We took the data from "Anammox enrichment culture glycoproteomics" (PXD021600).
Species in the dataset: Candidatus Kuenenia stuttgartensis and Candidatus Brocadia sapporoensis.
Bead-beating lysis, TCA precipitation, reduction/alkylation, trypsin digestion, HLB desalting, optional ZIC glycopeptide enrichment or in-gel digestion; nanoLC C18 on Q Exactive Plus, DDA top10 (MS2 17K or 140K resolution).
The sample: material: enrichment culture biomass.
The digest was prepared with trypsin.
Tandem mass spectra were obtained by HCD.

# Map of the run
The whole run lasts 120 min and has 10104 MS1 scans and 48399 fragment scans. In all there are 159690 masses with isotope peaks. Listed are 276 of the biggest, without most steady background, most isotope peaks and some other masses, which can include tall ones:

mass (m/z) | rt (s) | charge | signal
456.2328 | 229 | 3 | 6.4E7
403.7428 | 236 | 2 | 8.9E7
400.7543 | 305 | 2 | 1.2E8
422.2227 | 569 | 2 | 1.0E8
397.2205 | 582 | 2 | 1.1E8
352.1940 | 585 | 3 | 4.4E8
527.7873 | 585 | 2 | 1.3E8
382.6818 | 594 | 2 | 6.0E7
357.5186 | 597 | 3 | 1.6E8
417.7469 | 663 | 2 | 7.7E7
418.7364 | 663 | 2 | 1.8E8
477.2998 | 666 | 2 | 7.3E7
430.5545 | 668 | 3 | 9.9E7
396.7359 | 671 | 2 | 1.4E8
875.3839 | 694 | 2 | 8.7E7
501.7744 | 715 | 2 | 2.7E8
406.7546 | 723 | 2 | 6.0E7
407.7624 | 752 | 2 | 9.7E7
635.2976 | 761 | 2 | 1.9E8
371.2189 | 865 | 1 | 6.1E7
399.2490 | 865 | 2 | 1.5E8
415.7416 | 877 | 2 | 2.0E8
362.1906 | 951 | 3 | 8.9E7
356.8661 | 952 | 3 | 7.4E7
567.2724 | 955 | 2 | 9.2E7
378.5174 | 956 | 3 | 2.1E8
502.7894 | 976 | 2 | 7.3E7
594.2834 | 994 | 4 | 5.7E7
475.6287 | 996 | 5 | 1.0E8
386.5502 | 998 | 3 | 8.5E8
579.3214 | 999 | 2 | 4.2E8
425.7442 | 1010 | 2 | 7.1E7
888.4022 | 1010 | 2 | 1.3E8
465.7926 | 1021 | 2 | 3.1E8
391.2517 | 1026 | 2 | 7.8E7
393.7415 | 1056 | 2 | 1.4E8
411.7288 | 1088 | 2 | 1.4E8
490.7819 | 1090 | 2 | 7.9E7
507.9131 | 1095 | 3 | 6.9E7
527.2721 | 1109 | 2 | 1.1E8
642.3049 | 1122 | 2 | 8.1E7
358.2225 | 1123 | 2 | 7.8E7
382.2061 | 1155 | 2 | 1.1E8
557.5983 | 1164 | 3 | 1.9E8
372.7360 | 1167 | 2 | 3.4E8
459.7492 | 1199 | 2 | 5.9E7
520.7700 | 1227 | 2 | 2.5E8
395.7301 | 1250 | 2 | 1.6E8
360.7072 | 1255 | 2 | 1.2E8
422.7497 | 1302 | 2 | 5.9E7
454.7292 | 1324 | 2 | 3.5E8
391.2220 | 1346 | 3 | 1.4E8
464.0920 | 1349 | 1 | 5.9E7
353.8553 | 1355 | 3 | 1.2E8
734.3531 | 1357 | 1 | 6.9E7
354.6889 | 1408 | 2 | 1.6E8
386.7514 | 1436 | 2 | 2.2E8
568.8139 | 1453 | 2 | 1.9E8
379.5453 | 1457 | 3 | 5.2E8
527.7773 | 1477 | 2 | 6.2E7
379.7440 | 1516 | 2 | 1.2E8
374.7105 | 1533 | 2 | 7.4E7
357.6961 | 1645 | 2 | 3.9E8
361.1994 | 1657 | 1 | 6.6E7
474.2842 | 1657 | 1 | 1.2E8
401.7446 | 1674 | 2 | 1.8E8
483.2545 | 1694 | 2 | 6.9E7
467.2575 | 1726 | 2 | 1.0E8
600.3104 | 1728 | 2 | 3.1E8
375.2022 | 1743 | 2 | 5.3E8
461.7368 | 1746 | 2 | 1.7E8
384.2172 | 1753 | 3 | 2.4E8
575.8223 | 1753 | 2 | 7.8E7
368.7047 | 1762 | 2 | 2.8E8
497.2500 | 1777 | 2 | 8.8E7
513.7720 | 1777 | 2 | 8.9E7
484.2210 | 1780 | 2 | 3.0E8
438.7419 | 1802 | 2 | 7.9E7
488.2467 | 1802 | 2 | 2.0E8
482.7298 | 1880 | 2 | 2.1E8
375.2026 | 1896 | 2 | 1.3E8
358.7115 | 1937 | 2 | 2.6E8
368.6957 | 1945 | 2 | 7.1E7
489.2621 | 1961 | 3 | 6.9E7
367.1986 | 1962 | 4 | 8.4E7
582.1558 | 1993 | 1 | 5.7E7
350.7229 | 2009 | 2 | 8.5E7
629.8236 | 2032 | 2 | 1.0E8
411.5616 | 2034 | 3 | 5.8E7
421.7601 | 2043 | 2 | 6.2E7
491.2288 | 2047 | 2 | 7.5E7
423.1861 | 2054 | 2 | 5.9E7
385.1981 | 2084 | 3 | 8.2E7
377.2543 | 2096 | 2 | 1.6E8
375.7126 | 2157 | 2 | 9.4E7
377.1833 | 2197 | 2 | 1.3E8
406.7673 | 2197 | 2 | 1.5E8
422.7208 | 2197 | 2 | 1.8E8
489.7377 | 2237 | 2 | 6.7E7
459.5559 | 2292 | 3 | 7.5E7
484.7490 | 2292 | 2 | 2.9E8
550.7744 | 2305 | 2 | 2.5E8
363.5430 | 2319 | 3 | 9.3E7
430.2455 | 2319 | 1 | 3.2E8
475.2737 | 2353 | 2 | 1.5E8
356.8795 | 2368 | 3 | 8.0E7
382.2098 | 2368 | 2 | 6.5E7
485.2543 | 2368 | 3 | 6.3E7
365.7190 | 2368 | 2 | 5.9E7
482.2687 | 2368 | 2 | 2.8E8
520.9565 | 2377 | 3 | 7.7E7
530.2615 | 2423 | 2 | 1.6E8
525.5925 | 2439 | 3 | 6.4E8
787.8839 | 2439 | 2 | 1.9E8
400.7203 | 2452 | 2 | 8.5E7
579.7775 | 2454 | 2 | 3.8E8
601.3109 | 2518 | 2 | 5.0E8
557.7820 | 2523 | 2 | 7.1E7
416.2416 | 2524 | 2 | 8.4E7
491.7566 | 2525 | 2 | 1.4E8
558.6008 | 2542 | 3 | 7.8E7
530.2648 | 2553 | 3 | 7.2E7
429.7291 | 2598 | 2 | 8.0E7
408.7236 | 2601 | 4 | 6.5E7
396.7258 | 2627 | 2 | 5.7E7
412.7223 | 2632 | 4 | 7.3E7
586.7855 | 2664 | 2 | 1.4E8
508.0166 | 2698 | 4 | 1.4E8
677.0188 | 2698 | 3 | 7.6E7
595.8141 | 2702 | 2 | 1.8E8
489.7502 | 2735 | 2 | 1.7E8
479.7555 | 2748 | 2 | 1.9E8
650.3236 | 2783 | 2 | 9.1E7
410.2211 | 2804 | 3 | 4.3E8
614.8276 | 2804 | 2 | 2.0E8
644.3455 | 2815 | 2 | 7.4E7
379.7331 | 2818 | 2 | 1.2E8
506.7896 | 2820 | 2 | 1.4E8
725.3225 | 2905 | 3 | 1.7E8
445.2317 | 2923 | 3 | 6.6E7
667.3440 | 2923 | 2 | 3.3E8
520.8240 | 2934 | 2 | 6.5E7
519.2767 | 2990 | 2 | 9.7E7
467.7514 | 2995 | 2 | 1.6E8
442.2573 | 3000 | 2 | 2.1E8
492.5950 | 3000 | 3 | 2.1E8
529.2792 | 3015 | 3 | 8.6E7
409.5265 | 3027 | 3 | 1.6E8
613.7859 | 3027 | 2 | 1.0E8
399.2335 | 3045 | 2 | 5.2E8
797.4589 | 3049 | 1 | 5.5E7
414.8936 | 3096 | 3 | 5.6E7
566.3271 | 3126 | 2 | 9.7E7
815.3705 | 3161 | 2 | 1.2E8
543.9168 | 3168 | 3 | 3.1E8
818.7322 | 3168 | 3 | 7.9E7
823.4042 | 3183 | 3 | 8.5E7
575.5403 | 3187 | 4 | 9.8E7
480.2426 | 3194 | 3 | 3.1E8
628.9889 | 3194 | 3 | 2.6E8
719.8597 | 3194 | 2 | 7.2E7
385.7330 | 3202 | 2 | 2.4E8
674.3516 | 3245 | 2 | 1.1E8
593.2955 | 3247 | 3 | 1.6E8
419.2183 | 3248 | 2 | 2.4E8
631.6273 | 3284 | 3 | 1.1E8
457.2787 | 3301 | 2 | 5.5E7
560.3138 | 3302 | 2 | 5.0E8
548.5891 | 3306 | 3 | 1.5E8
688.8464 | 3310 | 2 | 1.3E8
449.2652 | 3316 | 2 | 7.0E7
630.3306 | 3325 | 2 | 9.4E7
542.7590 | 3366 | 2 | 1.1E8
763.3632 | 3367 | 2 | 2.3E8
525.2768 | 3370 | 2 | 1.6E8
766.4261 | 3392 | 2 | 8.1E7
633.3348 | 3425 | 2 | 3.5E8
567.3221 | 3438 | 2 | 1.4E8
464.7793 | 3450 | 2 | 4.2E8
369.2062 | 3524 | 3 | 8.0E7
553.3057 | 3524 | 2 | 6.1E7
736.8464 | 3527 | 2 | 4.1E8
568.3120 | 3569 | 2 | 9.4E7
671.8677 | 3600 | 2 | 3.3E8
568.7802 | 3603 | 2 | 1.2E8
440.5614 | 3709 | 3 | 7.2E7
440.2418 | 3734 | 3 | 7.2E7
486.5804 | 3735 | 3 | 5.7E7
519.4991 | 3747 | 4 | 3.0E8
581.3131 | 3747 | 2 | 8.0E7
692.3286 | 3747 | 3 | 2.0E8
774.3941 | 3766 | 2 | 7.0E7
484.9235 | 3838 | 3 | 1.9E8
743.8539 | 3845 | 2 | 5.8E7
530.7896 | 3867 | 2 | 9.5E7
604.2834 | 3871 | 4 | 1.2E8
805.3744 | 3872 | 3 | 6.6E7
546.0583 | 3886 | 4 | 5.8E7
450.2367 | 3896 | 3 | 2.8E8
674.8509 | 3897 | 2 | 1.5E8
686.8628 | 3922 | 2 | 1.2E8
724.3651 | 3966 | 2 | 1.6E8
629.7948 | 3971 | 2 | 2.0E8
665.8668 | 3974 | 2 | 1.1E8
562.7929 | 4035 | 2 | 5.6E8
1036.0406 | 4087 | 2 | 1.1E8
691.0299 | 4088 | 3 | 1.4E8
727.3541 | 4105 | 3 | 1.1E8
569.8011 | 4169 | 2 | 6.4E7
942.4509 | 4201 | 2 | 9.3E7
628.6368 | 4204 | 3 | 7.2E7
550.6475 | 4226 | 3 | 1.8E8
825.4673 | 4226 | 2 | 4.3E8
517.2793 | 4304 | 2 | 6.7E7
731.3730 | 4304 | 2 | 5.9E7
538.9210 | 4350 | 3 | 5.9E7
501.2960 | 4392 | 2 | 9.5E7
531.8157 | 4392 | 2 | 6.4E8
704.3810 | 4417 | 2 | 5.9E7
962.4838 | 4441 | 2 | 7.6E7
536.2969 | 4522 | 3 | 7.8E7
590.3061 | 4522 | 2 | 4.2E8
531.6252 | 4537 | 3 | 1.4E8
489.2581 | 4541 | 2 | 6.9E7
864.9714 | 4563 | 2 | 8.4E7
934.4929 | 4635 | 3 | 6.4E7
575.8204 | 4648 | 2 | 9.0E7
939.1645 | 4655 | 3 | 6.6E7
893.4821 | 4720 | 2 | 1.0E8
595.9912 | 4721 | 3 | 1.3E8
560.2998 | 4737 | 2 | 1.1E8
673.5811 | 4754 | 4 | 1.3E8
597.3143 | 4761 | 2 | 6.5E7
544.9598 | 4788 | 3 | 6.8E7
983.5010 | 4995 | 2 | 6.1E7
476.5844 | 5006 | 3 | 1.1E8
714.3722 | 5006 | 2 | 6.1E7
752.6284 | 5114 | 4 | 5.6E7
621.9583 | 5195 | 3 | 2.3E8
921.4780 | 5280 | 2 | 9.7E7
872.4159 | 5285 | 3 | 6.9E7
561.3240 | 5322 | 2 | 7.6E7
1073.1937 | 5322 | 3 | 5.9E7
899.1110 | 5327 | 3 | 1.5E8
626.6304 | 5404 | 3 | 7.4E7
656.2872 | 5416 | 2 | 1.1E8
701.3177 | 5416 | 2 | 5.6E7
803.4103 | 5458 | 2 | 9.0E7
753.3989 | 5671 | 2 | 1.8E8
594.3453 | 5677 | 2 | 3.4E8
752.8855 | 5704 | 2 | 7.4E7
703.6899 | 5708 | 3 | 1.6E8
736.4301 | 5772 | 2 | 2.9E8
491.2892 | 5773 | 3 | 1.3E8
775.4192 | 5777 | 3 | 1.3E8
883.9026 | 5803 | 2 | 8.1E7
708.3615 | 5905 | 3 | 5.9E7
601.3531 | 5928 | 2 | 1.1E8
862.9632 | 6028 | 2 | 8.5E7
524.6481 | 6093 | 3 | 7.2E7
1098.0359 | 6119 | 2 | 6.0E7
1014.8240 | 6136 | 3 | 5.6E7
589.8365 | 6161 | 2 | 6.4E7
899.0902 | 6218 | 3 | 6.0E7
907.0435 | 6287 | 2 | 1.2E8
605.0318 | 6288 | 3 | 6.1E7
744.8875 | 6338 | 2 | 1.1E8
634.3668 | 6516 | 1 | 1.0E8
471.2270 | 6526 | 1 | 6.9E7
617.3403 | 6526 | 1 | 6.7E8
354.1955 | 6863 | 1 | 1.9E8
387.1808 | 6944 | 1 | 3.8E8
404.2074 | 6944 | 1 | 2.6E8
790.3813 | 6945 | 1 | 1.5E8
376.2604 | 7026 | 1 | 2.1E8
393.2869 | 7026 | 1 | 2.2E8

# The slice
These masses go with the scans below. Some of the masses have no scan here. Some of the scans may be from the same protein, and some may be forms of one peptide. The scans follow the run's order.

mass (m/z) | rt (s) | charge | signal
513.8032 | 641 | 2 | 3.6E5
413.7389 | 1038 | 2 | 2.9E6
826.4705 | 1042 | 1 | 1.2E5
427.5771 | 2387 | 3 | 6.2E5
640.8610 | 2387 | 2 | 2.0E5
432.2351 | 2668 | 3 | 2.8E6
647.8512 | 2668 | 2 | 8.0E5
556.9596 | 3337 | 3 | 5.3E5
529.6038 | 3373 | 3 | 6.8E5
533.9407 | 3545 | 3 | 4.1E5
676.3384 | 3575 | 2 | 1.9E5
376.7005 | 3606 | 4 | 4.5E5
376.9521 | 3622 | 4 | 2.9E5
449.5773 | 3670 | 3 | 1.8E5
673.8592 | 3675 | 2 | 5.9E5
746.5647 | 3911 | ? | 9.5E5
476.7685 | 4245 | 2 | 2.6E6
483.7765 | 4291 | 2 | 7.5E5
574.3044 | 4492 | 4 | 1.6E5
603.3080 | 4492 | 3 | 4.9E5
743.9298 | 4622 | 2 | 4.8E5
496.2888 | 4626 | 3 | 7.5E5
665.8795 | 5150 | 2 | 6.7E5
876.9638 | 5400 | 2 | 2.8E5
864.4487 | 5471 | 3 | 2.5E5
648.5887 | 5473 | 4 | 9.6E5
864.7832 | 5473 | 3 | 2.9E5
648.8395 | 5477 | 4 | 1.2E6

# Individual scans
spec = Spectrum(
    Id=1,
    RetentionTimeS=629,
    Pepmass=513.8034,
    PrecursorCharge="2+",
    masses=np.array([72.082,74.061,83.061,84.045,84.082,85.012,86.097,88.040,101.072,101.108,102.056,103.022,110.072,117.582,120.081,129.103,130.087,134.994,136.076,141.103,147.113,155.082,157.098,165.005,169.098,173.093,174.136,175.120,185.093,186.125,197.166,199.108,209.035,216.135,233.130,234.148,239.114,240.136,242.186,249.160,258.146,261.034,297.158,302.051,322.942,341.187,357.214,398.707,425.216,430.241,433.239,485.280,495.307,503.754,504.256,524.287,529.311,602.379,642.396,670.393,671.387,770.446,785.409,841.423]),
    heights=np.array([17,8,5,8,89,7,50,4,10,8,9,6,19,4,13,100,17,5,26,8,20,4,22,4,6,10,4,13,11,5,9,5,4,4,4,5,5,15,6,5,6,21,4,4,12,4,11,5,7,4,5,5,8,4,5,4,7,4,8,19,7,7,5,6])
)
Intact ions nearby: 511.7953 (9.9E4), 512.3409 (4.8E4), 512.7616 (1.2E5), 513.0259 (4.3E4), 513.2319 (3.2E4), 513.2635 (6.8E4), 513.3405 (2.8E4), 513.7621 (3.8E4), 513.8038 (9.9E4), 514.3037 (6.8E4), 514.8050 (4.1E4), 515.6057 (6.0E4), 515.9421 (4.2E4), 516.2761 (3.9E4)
Leading candidate: unknown

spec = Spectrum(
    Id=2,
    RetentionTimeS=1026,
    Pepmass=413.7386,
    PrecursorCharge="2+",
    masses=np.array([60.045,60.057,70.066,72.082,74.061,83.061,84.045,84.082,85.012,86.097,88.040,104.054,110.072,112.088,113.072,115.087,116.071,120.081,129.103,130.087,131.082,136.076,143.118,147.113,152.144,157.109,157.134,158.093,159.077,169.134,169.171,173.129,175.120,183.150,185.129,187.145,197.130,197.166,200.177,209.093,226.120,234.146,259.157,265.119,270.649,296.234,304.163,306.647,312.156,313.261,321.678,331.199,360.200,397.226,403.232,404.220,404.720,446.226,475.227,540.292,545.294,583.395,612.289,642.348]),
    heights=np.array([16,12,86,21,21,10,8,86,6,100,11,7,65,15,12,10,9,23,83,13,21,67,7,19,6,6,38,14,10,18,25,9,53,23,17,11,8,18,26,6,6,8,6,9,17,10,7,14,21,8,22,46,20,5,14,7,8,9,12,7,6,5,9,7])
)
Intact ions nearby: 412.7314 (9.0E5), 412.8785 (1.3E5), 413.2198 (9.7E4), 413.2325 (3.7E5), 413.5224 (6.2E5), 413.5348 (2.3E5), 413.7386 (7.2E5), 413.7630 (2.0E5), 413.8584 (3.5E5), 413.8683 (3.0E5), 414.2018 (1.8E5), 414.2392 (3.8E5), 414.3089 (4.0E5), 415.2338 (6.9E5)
Leading candidate: LAPVDPSK 99%
What each peak is: y1 = 147.113; y2 = 234.146; y3 = 331.199; y4 = 446.226; y5 = 545.294; y6 = 642.348; y6++ = 321.678; b2 = 185.129; y1-H2O = 129.103; y1-NH3 = 130.087; a2 = 157.134; int. PVD = 312.156; Imm-S = 60.045; Imm-P = 70.066; Imm-V = 72.082; Imm-K-NH3 = 84.082; Imm-L/I = 86.097; Imm-D = 88.040

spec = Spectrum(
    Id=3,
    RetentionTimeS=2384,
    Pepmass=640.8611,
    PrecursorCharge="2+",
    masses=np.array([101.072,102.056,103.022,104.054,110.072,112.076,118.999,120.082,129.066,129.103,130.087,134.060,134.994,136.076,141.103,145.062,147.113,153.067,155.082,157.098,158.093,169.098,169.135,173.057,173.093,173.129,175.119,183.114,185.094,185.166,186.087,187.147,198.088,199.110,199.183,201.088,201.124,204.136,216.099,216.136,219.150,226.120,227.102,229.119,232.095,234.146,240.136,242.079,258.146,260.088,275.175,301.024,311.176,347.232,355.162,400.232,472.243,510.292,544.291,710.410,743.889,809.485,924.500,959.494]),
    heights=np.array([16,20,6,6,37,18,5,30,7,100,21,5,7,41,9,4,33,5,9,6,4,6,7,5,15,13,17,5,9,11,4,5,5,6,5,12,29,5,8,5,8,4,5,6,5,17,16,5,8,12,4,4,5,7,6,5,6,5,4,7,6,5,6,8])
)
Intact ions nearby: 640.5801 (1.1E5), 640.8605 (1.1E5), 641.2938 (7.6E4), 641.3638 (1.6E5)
Leading candidate: VEKDVSLYLSK 99%
What each peak is: y1 = 147.113; y2 = 234.146; y3 = 347.232; y4 = 510.292; y6 = 710.410; y7 = 809.485; y8 = 924.500; b2 = 229.119; b4 = 472.243; y1-H2O = 129.103; y1-NH3 = 130.087; y2-H2O = 216.136; a2 = 201.124; Imm-E = 102.056; Imm-Y = 136.076

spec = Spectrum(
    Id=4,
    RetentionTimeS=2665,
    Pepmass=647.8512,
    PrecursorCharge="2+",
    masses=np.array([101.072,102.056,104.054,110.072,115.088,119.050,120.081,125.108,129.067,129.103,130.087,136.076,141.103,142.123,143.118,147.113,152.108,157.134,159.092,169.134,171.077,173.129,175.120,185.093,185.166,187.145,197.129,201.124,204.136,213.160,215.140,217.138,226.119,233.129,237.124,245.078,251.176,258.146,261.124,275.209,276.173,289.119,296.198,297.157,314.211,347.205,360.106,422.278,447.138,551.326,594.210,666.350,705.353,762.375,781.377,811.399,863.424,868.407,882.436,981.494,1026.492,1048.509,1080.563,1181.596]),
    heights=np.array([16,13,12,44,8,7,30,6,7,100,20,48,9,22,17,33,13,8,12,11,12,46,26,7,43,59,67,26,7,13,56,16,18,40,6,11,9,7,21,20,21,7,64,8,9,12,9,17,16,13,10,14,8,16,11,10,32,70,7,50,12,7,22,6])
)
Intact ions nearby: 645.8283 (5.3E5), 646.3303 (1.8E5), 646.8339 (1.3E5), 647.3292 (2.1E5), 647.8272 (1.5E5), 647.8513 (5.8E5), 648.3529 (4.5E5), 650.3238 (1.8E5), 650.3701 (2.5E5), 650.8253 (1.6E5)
Leading candidate: LTVISDDEFKK 99%
What each peak is: y1 = 147.113; y2 = 275.209; y3 = 422.278; y4 = 551.326; y5 = 666.350; y6 = 781.377; y7 = 868.407; y8 = 981.494; y9 = 1080.563; b2 = 215.140; b3 = 314.211; y1-H2O = 129.103; y1-NH3 = 130.087; b2-H2O = 197.129; b3-H2O = 296.198; a2 = 187.145; int. TV-CO = 173.129; int. VI-CO = 185.166; int. TV = 201.124; int. VI = 213.160; int. DE = 245.078; int. FK = 276.173; int. DDE = 360.106; int. SDDE = 447.138; Imm-E = 102.056; Imm-F = 120.081

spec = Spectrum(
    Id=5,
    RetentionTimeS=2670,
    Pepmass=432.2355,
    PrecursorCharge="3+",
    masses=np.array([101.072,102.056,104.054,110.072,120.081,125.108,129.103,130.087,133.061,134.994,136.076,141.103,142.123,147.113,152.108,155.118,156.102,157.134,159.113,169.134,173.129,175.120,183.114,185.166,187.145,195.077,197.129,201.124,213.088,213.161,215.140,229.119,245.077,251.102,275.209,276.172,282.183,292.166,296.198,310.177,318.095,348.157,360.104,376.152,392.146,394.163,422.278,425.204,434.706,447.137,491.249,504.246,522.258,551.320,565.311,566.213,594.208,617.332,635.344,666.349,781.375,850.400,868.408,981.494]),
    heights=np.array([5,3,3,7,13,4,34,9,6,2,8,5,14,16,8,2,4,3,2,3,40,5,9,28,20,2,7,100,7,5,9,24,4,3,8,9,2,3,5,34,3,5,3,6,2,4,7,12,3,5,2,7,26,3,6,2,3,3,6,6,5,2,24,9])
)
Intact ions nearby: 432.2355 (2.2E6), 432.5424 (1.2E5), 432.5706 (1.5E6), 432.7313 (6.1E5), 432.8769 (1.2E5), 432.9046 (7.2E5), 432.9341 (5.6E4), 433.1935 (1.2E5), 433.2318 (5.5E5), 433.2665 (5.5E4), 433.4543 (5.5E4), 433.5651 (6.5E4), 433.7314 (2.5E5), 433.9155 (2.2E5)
Same neutral mass as scan 4, in a different charge state and at about the same time. Shared peaks include scan 4's y1, y2, y3, y4, y5, y6, y7 and y8.
Leading candidate: LTVISDDEFKK 99%
What each peak is: y1 = 147.113; y2 = 275.209; y3 = 422.278; y4 = 551.320; y5 = 666.349; y6 = 781.375; y7 = 868.408; y7++ = 434.706; y8 = 981.494; y8++ = 491.249; b2 = 215.140; y1-H2O = 129.103; y1-NH3 = 130.087; y7-H2O = 850.400; b2-H2O = 197.129; b3-H2O = 296.198; a2 = 187.145; int. SDD = 318.095; int. DDE = 360.104; int. DEF = 392.146; int. SDDE = 447.137; Imm-E = 102.056; Imm-F = 120.081

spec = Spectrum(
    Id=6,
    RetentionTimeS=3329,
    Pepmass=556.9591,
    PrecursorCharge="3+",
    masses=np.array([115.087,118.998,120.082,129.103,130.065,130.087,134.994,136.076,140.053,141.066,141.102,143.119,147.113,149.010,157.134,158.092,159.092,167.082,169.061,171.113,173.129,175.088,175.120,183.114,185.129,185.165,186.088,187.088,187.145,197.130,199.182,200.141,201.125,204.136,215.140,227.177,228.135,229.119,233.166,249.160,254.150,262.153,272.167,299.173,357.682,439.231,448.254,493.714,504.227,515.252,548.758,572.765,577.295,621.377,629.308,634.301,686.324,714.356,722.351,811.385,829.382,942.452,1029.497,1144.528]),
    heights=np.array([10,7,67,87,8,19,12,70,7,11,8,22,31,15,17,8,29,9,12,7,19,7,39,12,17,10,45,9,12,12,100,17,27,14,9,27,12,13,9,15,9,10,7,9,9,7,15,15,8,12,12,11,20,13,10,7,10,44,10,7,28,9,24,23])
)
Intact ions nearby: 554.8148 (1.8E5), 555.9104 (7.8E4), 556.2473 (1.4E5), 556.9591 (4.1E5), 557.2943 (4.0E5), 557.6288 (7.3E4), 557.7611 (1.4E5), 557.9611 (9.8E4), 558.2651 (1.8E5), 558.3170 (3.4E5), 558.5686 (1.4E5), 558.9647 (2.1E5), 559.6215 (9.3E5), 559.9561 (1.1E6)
Leading candidate: IIANLDSIDHESVSR 99%
What each peak is: y1 = 175.120; y2 = 262.153; y4 = 448.254; y5 = 577.295; y6 = 714.356; y6++ = 357.682; y7 = 829.382; y8 = 942.452; y9 = 1029.497; y9++ = 515.252; y10 = 1144.528; y10++ = 572.765; y11++ = 629.308; y12++ = 686.324; b2 = 227.177; y1-NH3 = 158.092; a2 = 199.182; int. IAN = 299.173

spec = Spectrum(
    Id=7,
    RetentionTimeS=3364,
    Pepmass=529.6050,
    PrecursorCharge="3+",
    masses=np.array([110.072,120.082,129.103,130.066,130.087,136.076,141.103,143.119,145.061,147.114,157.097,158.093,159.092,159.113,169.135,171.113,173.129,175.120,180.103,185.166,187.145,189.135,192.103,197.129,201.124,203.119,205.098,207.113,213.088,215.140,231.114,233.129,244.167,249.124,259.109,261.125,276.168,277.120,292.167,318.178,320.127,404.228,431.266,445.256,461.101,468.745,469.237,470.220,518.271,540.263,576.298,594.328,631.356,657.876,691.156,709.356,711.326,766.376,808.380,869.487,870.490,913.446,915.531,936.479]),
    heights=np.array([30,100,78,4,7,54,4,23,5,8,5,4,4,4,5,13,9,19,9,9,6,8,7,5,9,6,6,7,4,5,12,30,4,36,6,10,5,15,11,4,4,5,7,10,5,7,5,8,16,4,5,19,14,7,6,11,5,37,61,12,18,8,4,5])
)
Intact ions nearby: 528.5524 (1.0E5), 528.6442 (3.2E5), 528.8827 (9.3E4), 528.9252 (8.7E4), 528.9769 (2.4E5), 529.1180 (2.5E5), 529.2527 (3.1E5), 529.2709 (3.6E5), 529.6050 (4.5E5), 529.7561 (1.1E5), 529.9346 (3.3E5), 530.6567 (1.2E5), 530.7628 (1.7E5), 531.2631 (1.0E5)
Leading candidate: EFIPYKPGNAMYR with an M+1 precursor 99%
What each peak is: y1 = 175.120; y4 = 540.263; y6 = 711.326; y7 = 808.380; y8 = 936.479; y8++ = 468.745; b2 = 277.120; y1-NH3 = 158.093; b2-H2O = 259.109; a2 = 249.124; Imm-F = 120.082; Imm-Y = 136.076

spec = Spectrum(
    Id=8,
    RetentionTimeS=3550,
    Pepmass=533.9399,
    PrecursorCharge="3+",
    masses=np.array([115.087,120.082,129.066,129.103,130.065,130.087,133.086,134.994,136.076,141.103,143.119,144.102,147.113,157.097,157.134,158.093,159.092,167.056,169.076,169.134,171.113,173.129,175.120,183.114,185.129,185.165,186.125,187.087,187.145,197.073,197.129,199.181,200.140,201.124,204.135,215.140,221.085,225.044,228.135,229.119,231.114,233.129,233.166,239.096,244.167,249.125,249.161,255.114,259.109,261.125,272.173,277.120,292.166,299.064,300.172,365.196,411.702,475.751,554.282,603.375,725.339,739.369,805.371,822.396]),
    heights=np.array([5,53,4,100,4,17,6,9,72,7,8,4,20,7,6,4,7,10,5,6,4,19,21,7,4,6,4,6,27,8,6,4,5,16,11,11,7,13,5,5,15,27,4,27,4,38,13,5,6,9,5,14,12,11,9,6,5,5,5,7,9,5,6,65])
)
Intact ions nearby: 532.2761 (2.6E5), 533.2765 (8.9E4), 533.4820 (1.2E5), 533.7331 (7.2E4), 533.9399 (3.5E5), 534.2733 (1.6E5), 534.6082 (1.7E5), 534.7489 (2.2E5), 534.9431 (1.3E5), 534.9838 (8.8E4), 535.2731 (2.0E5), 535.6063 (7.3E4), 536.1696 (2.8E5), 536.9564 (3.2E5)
Leading candidate: not identified

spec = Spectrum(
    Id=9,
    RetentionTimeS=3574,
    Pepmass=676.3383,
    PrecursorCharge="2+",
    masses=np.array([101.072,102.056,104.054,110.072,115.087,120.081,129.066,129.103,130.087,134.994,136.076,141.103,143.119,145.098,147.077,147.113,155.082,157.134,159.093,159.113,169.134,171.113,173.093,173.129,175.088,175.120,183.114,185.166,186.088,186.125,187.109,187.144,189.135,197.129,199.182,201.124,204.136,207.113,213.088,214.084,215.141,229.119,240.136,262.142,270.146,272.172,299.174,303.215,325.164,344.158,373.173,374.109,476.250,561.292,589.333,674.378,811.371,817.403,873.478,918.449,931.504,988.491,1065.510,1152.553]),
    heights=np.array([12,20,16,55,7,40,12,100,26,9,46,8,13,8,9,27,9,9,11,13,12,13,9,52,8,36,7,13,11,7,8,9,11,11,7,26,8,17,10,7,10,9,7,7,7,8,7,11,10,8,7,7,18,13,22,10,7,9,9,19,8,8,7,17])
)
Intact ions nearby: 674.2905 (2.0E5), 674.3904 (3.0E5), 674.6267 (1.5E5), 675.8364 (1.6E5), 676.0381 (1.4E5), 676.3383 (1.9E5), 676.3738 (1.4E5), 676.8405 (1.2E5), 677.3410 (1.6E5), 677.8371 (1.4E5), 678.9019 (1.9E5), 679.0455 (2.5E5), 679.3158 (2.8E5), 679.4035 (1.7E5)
Leading candidate: SSGGMASVIGLEDK with an M+1 precursor 85%
What each peak is: y1 = 147.113; y2 = 262.142; y5 = 561.292; y6 = 674.378; y9 = 931.504; y1-H2O = 129.103; y1-NH3 = 130.087; y3-H2O = 373.173; b3-H2O = 214.084; a2 = 147.077; Imm-E = 102.056; Imm-M = 104.054

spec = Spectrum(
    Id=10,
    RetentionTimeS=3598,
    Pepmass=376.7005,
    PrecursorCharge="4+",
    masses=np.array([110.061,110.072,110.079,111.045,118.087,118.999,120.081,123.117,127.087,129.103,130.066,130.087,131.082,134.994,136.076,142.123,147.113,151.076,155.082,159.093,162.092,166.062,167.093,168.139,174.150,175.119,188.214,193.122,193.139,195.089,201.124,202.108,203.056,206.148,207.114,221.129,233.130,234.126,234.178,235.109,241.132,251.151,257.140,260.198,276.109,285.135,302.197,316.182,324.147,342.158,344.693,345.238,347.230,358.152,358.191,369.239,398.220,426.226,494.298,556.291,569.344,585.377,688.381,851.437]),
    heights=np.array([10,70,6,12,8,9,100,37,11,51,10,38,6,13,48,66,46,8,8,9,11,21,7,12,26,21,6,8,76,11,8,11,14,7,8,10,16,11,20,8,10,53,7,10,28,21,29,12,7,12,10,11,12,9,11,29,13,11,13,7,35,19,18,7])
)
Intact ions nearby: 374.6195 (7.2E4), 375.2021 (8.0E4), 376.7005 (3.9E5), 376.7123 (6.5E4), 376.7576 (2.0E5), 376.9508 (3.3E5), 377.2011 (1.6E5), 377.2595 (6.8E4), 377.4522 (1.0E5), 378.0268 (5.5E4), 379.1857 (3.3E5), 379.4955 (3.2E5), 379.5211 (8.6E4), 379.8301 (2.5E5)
Leading candidate: IHFTGPYGHFSLK 99%
What each peak is: y1 = 147.113; y2 = 260.198; y3 = 347.230; y4 = 494.298; y5++ = 316.182; y6 = 688.381; y6++ = 344.693; y7 = 851.437; y7++ = 426.226; b2 = 251.151; b3 = 398.220; b5 = 556.291; y1-H2O = 129.103; y1-NH3 = 130.087; b4-H2O++ = 241.132; int. GHF = 342.158; int. YGH = 358.152; Imm-H = 110.072; Imm-F = 120.081; Imm-Y = 136.076

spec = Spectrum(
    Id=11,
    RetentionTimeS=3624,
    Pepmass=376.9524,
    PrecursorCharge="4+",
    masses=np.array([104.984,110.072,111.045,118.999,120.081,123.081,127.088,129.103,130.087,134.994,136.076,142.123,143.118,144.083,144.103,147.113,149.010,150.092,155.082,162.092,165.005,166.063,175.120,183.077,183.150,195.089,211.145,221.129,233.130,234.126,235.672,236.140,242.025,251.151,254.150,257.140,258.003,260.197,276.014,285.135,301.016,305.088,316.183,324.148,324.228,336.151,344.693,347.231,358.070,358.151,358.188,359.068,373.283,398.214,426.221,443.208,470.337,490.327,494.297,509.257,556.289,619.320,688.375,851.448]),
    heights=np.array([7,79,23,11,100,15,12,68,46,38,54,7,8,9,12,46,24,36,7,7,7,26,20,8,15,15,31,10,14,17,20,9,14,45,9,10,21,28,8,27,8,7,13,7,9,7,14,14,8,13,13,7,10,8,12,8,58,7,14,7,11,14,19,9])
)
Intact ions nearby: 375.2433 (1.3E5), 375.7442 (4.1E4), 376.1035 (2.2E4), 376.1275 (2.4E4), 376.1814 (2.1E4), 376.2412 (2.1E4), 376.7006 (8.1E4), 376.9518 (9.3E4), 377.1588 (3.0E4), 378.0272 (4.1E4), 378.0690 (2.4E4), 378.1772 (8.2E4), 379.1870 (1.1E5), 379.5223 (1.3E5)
Leading candidate: IHFTGPYGHFSLK with an M+1 precursor 99%
What each peak is: y1 = 147.113; y2 = 260.197; y3 = 347.231; y4 = 494.297; y5++ = 316.183; y6 = 688.375; y6++ = 344.693; y7 = 851.448; y7++ = 426.221; b2 = 251.151; b3 = 398.214; b5 = 556.289; y1-H2O = 129.103; y1-NH3 = 130.087; int. GP-CO = 127.088; int. GP = 155.082; int. GH = 195.089; int. HF-CO = 257.140; int. HF = 285.135; int. YGH = 358.151; int. HFTG = 443.208; Imm-H = 110.072; Imm-F = 120.081; Imm-Y = 136.076

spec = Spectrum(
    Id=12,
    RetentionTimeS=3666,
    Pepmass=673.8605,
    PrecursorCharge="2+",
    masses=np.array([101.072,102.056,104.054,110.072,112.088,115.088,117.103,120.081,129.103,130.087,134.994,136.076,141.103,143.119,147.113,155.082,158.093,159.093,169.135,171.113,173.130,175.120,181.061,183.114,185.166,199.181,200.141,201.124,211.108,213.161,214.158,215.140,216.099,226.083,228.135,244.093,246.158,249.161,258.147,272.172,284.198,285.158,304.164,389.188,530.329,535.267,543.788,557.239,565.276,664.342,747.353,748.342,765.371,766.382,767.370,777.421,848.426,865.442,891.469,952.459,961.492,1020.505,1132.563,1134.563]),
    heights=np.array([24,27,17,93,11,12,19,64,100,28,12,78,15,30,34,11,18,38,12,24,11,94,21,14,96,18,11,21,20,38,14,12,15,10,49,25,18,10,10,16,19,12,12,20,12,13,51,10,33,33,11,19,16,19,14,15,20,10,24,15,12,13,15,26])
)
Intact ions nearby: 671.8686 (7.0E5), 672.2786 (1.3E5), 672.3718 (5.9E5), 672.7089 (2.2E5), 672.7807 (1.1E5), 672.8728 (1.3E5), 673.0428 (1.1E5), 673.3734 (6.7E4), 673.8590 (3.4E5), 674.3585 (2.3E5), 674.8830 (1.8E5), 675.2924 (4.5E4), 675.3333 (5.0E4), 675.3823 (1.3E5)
Leading candidate: VLNENLVFNER 99%
What each peak is: y1 = 175.120; y2 = 304.164; y4 = 565.276; y5 = 664.342; y6 = 777.421; y7 = 891.469; y8 = 1020.505; y9 = 1134.563; b2 = 213.161; y1-NH3 = 158.093; a2 = 185.166; Imm-E = 102.056; Imm-R-NH3 = 112.088; Imm-F = 120.081

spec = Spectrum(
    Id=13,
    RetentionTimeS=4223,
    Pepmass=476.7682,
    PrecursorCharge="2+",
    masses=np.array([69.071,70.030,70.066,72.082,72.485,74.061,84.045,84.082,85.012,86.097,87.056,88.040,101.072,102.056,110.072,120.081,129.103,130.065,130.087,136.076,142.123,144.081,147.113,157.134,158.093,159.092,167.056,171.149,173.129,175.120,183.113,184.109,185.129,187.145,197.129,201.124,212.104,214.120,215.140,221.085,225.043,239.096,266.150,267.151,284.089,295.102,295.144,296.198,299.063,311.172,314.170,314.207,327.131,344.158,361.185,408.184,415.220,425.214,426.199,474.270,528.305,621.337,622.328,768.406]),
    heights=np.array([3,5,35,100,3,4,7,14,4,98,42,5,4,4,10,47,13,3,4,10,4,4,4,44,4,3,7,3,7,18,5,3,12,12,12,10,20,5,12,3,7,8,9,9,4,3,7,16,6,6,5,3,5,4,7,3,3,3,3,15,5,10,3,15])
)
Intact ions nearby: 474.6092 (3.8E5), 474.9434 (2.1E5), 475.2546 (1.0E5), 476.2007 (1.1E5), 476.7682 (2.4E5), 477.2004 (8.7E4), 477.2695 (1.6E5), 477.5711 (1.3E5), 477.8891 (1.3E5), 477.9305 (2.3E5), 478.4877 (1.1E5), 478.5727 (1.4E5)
Leading candidate: AIFFLGER 98%
What each peak is: y1 = 175.120; y3 = 361.185; y4 = 474.270; y5 = 621.337; y5++ = 311.172; y6 = 768.406; b2 = 185.129; y1-NH3 = 158.093; y3-NH3 = 344.158; a2 = 157.134; Imm-E-H2O = 84.045; Imm-L/I = 86.097; Imm-E = 102.056; Imm-F = 120.081

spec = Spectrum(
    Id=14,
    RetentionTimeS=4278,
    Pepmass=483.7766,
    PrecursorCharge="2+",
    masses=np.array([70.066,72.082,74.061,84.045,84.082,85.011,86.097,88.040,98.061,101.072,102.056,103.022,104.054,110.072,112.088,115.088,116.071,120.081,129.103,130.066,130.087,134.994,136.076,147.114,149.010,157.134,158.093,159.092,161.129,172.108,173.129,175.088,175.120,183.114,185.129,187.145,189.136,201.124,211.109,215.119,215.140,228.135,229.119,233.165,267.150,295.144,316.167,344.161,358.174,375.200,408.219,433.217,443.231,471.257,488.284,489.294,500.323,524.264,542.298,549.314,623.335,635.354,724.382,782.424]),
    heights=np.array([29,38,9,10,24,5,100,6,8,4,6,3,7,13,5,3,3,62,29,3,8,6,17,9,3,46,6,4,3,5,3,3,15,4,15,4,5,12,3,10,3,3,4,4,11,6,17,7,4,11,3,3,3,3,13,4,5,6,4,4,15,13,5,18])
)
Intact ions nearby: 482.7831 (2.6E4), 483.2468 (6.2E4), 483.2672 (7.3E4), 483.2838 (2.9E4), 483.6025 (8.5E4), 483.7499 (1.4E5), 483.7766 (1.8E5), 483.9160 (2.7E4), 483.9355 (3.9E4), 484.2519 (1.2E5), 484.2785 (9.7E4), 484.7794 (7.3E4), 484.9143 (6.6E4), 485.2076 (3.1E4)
Compared with scan 13, this peptide measures about 14.02 Da heavier. Shared peaks include that scan's b2 and y1. Shifted by that mass: that scan's y3 to 375.200, y4 to 488.284, y5 to 635.354, y6 to 782.424.
Leading candidate: AIFFLGE(me)R 80%; AIFFLGER(me) 5%
These differ only in where the modification sits.
What each peak is for the first candidate: y1 = 175.120; y3 = 375.200; y4 = 488.284; y5 = 635.354; y6 = 782.424; b2 = 185.129; y1-NH3 = 158.093; y3-NH3 = 358.174; y4-NH3 = 471.257; a2 = 157.134; int. FF-CO = 267.150; int. FF = 295.144; Imm-L/I = 86.097; Imm-R-NH3 = 112.088; Imm-F = 120.081

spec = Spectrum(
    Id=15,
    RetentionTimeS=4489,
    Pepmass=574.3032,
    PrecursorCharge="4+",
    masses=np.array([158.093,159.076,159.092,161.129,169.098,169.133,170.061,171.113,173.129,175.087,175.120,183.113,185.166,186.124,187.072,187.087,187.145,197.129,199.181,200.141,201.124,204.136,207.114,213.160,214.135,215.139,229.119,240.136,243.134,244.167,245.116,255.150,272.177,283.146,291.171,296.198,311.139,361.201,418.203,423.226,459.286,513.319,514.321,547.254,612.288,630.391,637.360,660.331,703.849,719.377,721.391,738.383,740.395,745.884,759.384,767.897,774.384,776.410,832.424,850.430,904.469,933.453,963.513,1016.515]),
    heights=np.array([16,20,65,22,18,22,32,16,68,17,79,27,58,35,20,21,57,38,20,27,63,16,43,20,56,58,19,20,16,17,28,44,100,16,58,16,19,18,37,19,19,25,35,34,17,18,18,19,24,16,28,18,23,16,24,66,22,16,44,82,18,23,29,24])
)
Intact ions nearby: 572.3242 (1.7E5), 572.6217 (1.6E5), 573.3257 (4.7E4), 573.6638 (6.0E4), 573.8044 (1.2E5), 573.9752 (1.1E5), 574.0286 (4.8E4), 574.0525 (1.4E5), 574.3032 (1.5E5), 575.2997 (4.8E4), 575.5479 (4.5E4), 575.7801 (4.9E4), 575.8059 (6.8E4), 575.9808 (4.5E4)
Leading candidate: LTVISDDEFKKELNIEGGER with an M+2 precursor 99%
What each peak is: y1 = 175.120; y4 = 418.203; y5 = 547.254; y6 = 660.331; y7 = 774.384; y9 = 1016.515; y14++ = 832.424; y16++ = 933.453; b2 = 215.139; b5 = 514.321; y1-NH3 = 158.093; b2-H2O = 197.129; b3-H2O = 296.198; a2 = 187.145

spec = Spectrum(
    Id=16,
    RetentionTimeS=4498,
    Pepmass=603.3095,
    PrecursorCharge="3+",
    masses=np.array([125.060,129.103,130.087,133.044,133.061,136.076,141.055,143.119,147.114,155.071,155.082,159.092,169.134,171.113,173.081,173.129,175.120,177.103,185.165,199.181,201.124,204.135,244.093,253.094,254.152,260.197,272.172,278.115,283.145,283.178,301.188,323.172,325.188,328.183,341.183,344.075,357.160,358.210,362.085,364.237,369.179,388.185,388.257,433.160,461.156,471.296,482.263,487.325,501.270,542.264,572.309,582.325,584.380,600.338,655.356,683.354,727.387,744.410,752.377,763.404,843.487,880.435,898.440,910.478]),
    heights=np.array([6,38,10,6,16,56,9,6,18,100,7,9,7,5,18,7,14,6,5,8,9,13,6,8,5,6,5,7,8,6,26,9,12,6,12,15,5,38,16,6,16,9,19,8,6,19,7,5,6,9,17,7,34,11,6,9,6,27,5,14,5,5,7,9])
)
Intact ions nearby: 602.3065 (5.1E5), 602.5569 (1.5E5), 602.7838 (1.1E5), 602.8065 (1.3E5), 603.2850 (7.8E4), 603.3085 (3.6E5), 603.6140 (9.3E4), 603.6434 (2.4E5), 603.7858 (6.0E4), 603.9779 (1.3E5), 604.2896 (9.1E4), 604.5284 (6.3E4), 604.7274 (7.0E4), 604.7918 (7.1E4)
Leading candidate: LIHDGFSQFYEIGPGK 99%
What each peak is: y1 = 147.114; y2 = 204.135; y3 = 301.188; y4 = 358.210; y5 = 471.296; y6 = 600.338; y7 = 763.404; y8 = 910.478; b3 = 364.237; b6 = 683.354; b8 = 898.440; y1-H2O = 129.103; y1-NH3 = 130.087; y3-H2O = 283.178; y4-NH3 = 341.183; y6-H2O = 582.325; b7-H2O = 752.377; b8-H2O = 880.435; a2 = 199.181; a6 = 655.356; int. IGPG = 325.188; Imm-Y = 136.076

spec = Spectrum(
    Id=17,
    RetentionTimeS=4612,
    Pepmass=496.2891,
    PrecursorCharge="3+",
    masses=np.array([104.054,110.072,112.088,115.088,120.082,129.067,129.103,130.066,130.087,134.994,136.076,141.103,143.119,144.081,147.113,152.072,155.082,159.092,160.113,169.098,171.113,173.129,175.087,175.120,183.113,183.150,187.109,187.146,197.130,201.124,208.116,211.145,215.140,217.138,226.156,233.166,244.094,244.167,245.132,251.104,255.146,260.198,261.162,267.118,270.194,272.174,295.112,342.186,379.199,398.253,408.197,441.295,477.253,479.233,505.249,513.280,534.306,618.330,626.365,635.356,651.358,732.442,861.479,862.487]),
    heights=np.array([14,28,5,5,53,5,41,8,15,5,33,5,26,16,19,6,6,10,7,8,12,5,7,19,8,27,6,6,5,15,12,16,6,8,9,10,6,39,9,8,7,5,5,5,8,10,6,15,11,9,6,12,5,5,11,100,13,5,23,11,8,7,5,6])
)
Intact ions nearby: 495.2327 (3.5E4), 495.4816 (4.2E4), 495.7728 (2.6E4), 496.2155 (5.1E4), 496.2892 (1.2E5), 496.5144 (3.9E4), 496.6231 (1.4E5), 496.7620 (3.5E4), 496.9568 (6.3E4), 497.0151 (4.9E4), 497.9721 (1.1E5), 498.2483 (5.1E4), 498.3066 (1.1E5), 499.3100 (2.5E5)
Leading candidate: RLQDIPIMYLPK 99%
What each peak is: y1 = 147.113; y2 = 244.167; y5 = 651.358; b2 = 270.194; b3 = 398.253; b4 = 513.280; b5 = 626.365; y1-H2O = 129.103; y1-NH3 = 130.087; y2-H2O = 226.156; int. PIM = 342.186; int. IMY = 408.197; int. PIMY = 505.249; Imm-M = 104.054; Imm-R-NH3 = 112.088; Imm-Y = 136.076

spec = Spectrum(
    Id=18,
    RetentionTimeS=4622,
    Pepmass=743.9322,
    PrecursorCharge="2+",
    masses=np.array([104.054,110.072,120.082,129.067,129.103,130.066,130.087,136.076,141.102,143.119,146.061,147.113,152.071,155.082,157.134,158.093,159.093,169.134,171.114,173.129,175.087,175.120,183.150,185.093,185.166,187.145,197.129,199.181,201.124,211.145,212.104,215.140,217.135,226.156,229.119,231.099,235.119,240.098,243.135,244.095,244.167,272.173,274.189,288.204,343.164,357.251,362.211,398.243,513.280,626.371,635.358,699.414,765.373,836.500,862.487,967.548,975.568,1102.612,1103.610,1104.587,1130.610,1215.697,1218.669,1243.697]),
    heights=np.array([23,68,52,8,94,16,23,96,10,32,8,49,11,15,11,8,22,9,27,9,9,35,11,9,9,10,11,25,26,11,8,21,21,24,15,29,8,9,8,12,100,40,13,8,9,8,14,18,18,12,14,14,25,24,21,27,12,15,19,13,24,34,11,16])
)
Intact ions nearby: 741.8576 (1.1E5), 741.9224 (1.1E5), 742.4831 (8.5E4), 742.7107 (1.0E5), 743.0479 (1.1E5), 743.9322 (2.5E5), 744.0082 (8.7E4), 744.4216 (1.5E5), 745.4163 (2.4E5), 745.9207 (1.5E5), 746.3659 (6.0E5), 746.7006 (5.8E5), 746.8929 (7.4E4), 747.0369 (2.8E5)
The same neutral mass as scan 17, at another charge and at about the same time. Recurring here: scan 17's b4, b5, y1 and y2.
Leading candidate: RLQDIPIMYLPK 99%
What each peak is: y1 = 147.113; y2 = 244.167; y3 = 357.251; b4 = 513.280; b5 = 626.371; b6++ = 362.211; b7 = 836.500; b8 = 967.548; b9 = 1130.610; b10 = 1243.697; y1-H2O = 129.103; y1-NH3 = 130.087; y2-H2O = 226.156; a9 = 1102.612; a10 = 1215.697; Imm-M = 104.054; Imm-Y = 136.076; a9 isotope = 1103.610

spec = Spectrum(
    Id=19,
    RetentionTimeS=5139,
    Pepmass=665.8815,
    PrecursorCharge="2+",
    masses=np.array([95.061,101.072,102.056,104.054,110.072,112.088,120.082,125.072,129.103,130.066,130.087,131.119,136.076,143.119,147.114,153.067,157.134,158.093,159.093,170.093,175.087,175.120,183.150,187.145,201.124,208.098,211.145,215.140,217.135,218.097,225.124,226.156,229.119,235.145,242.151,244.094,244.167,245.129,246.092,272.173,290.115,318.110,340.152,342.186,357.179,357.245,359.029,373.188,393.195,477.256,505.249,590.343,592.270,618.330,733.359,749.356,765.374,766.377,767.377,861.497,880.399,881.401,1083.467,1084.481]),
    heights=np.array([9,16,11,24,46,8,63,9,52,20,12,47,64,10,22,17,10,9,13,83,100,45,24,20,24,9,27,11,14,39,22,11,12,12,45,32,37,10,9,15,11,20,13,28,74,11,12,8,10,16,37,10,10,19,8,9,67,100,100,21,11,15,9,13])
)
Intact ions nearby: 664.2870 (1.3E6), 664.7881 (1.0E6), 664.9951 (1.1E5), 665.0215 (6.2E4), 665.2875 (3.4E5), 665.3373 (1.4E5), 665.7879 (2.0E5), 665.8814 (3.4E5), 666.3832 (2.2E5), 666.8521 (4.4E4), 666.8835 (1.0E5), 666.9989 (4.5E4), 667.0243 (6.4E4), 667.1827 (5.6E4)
Compared with scan 17, the neutral mass is about 156.10 Da lighter. The peaks in common include scan 17's y1 and y2. Shifted by that mass: that scan's b3 to 242.151 (b2 here), b4 to 357.179 (b3 here).
Leading candidate: LQDIPIMYLPK 99%
What each peak is: y1 = 147.114; y2 = 244.167; y7 = 861.497; b2 = 242.151; b3 = 357.179; y1-H2O = 129.103; y1-NH3 = 130.087; y2-H2O = 226.156; b2-NH3 = 225.124; b3-NH3 = 340.152; int. PIM = 342.186; int. PIMY = 505.249; int. PIMYL = 618.330; Imm-Q = 101.072; Imm-M = 104.054; Imm-Y = 136.076

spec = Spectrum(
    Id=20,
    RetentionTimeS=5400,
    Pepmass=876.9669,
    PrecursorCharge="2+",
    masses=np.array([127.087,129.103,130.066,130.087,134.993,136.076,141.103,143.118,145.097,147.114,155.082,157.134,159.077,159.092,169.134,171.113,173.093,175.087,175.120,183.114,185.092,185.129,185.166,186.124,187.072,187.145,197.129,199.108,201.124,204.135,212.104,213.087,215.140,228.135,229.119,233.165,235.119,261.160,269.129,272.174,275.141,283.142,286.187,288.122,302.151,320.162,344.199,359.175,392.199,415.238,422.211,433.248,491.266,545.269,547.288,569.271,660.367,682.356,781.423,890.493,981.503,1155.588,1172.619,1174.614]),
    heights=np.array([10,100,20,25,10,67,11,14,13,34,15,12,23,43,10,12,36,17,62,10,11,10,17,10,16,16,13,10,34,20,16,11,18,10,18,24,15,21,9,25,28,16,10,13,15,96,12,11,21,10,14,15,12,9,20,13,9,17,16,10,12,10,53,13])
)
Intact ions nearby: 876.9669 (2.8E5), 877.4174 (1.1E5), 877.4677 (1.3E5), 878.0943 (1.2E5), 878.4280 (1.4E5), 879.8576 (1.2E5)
Leading candidate: TAFLFPGQGTQLVGMGK with an M+1 precursor 99%
What each peak is: y1 = 147.114; y2 = 204.135; y4 = 392.199; y5 = 491.266; y12 = 1172.619; b2 = 173.093; b3 = 320.162; b4 = 433.248; y1-H2O = 129.103; y1-NH3 = 130.087; y2-H2O = 186.124; y12-NH3 = 1155.588; y15-H2O++ = 781.423; b2-H2O = 155.082; b3-H2O = 302.151; b4-H2O = 415.238; a2 = 145.097; int. PGQ = 283.142; int. PGQGTQ = 569.271

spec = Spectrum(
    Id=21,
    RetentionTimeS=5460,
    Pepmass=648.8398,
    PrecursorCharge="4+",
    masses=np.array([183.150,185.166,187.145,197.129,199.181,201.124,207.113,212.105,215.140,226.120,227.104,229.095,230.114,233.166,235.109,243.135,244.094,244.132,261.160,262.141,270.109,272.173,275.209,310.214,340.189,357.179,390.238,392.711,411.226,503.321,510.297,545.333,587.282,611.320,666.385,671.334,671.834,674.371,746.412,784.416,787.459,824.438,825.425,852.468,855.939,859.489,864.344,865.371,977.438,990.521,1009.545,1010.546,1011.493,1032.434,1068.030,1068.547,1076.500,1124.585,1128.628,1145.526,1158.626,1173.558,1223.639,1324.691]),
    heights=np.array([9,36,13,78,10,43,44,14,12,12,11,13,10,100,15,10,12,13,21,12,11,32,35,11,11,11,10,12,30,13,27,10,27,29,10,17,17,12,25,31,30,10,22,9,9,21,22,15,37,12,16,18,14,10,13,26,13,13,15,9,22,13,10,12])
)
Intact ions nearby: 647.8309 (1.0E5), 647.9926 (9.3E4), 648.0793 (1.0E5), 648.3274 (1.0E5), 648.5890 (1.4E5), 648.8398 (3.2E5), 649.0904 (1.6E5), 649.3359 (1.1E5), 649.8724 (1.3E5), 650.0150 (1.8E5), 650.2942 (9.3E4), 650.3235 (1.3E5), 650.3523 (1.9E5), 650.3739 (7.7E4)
Leading candidate: FIPVLSGAFRDDDPAMLNEIDKK with an M+1 precursor 90%
What each peak is: y2 = 275.209; y3 = 390.238; y4 = 503.321; y6 = 746.412; y7 = 859.489; y8 = 990.521; y10 = 1158.626; y18++ = 1011.493; y19++ = 1068.030; b2 = 261.160; a2 = 233.166; int. IPV = 310.214; int. LNE = 357.179

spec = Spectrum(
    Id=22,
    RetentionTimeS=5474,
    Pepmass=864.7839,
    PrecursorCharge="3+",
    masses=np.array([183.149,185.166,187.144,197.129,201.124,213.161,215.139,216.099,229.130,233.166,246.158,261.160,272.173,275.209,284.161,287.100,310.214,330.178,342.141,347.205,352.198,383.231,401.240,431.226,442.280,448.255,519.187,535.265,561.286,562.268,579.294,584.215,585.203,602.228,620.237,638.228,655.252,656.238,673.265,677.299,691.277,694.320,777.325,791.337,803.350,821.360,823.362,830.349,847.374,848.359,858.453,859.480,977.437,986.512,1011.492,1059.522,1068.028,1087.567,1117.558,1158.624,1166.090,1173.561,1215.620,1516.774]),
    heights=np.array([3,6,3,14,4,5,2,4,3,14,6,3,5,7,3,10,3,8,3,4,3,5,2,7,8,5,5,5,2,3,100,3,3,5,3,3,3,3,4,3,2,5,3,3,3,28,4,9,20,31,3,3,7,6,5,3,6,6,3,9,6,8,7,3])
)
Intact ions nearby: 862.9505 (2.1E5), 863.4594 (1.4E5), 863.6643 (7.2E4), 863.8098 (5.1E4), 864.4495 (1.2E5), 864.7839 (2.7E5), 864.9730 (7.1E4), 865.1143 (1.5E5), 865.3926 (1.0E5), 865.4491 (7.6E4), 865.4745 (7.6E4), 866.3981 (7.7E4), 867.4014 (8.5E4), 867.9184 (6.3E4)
Leading candidate: FIPVLSGAFRDDDPAMLNEIDKK with an M+1 precursor 90%
What each peak is: y2 = 275.209; y10 = 1158.624; y18++ = 1011.492; y19++ = 1068.028; y20++ = 1117.558; y21++ = 1166.090; b2 = 261.160; y19-NH3++ = 1059.522; a2 = 233.166; precursor-H2O+++ = 858.453

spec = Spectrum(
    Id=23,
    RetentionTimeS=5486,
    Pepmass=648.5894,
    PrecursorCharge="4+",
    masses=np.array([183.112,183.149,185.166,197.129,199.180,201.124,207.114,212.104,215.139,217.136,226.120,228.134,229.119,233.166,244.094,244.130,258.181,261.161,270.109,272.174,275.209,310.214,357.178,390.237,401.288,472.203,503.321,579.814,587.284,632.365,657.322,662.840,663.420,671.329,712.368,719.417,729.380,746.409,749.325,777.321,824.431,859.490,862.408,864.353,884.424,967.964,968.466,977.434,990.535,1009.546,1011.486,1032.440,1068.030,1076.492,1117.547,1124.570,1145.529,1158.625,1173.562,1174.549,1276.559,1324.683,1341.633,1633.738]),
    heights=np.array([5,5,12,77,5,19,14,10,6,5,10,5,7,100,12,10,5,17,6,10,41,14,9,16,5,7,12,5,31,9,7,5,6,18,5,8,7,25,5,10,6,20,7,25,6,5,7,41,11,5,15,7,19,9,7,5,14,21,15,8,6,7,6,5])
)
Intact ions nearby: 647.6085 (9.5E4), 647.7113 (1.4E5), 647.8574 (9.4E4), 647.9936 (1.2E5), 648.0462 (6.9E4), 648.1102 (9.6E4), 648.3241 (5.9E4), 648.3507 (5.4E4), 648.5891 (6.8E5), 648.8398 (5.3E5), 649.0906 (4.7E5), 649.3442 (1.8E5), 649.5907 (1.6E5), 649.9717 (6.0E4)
Leading candidate: FIPVLSGAFRDDDPAMLNEIDKK 99%
What each peak is: y2 = 275.209; y3 = 390.237; y4 = 503.321; y5 = 632.365; y6 = 746.409; y7 = 859.490; y8 = 990.535; y10 = 1158.625; y10++ = 579.814; y17++ = 967.964; y18++ = 1011.486; y19++ = 1068.030; b2 = 261.161; y2-NH3 = 258.181; y6-NH3 = 729.380; a2 = 233.166; int. IPV = 310.214; int. LNE = 357.178; int. NEID = 472.203; y17++ isotope = 968.466

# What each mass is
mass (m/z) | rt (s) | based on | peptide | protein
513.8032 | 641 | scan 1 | not assigned | -
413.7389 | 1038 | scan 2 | LAPVDPSK | NqrF
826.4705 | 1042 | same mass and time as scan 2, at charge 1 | LAPVDPSK | NqrF
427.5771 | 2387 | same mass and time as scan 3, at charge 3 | VEKDVSLYLSK | NqrF
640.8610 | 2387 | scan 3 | VEKDVSLYLSK | NqrF
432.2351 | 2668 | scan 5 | LTVISDDEFKK | NqrF
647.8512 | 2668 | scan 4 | LTVISDDEFKK | NqrF
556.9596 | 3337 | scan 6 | IIANLDSIDHESVSR | rsrA
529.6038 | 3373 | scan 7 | EFIPYKPGNAMYR with an M+1 precursor | NqrF
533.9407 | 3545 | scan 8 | not assigned | -
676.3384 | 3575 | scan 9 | SSGGMASVIGLEDK with an M+1 precursor | fabD
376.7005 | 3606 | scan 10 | IHFTGPYGHFSLK | NqrF
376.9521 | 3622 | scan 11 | IHFTGPYGHFSLK with an M+1 precursor | NqrF
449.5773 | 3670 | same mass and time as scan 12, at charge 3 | VLNENLVFNER | rsrA
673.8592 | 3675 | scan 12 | VLNENLVFNER | rsrA
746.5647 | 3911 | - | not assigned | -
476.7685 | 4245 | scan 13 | AIFFLGER | NqrF
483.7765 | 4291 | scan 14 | AIFFLGE(me)R (site uncertain) | NqrF
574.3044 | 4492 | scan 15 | LTVISDDEFKKELNIEGGER with an M+2 precursor | NqrF
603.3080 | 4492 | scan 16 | LIHDGFSQFYEIGPGK | fabD
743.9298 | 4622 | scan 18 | RLQDIPIMYLPK | NqrF
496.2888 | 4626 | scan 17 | RLQDIPIMYLPK | NqrF
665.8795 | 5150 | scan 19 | LQDIPIMYLPK | NqrF
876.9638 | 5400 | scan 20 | TAFLFPGQGTQLVGMGK with an M+1 precursor | fabD
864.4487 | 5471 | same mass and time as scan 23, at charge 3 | FIPVLSGAFRDDDPAMLNEIDKK | NqrF
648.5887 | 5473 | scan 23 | FIPVLSGAFRDDDPAMLNEIDKK | NqrF
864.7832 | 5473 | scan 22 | FIPVLSGAFRDDDPAMLNEIDKK with an M+1 precursor | NqrF
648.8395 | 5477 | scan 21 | FIPVLSGAFRDDDPAMLNEIDKK with an M+1 precursor | NqrF

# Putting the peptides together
- Scans 2, 3, 4, 5, 7, 10, 11, 13, 14, 15, 17, 18, 19, 21, 22 and 23: 10 peptides of Putative Na(+)-translocating NADH-quinone reductase subunit F (NqrF, Q1Q254, Kuenenia stuttgartiensis). These scans cover residues 38-57, 130-140, 211-223, 241-248, 281-293, 327-346 and 359-381 of its 545 residues.
- Scans 6 and 12: 2 peptides of Anti-sigma factor RsrA (rsrA, Q1Q6G9, Kuenenia stuttgartiensis). These scans cover residues 68-82 and 140-150 of its 274 residues.
- Scans 9, 16 and 20: 3 peptides of Malonyl CoA-acyl carrier protein transacylase (fabD, Q1PYH4, Kuenenia stuttgartiensis). These scans cover residues 4-20, 131-144 and 267-282 of its 306 residues.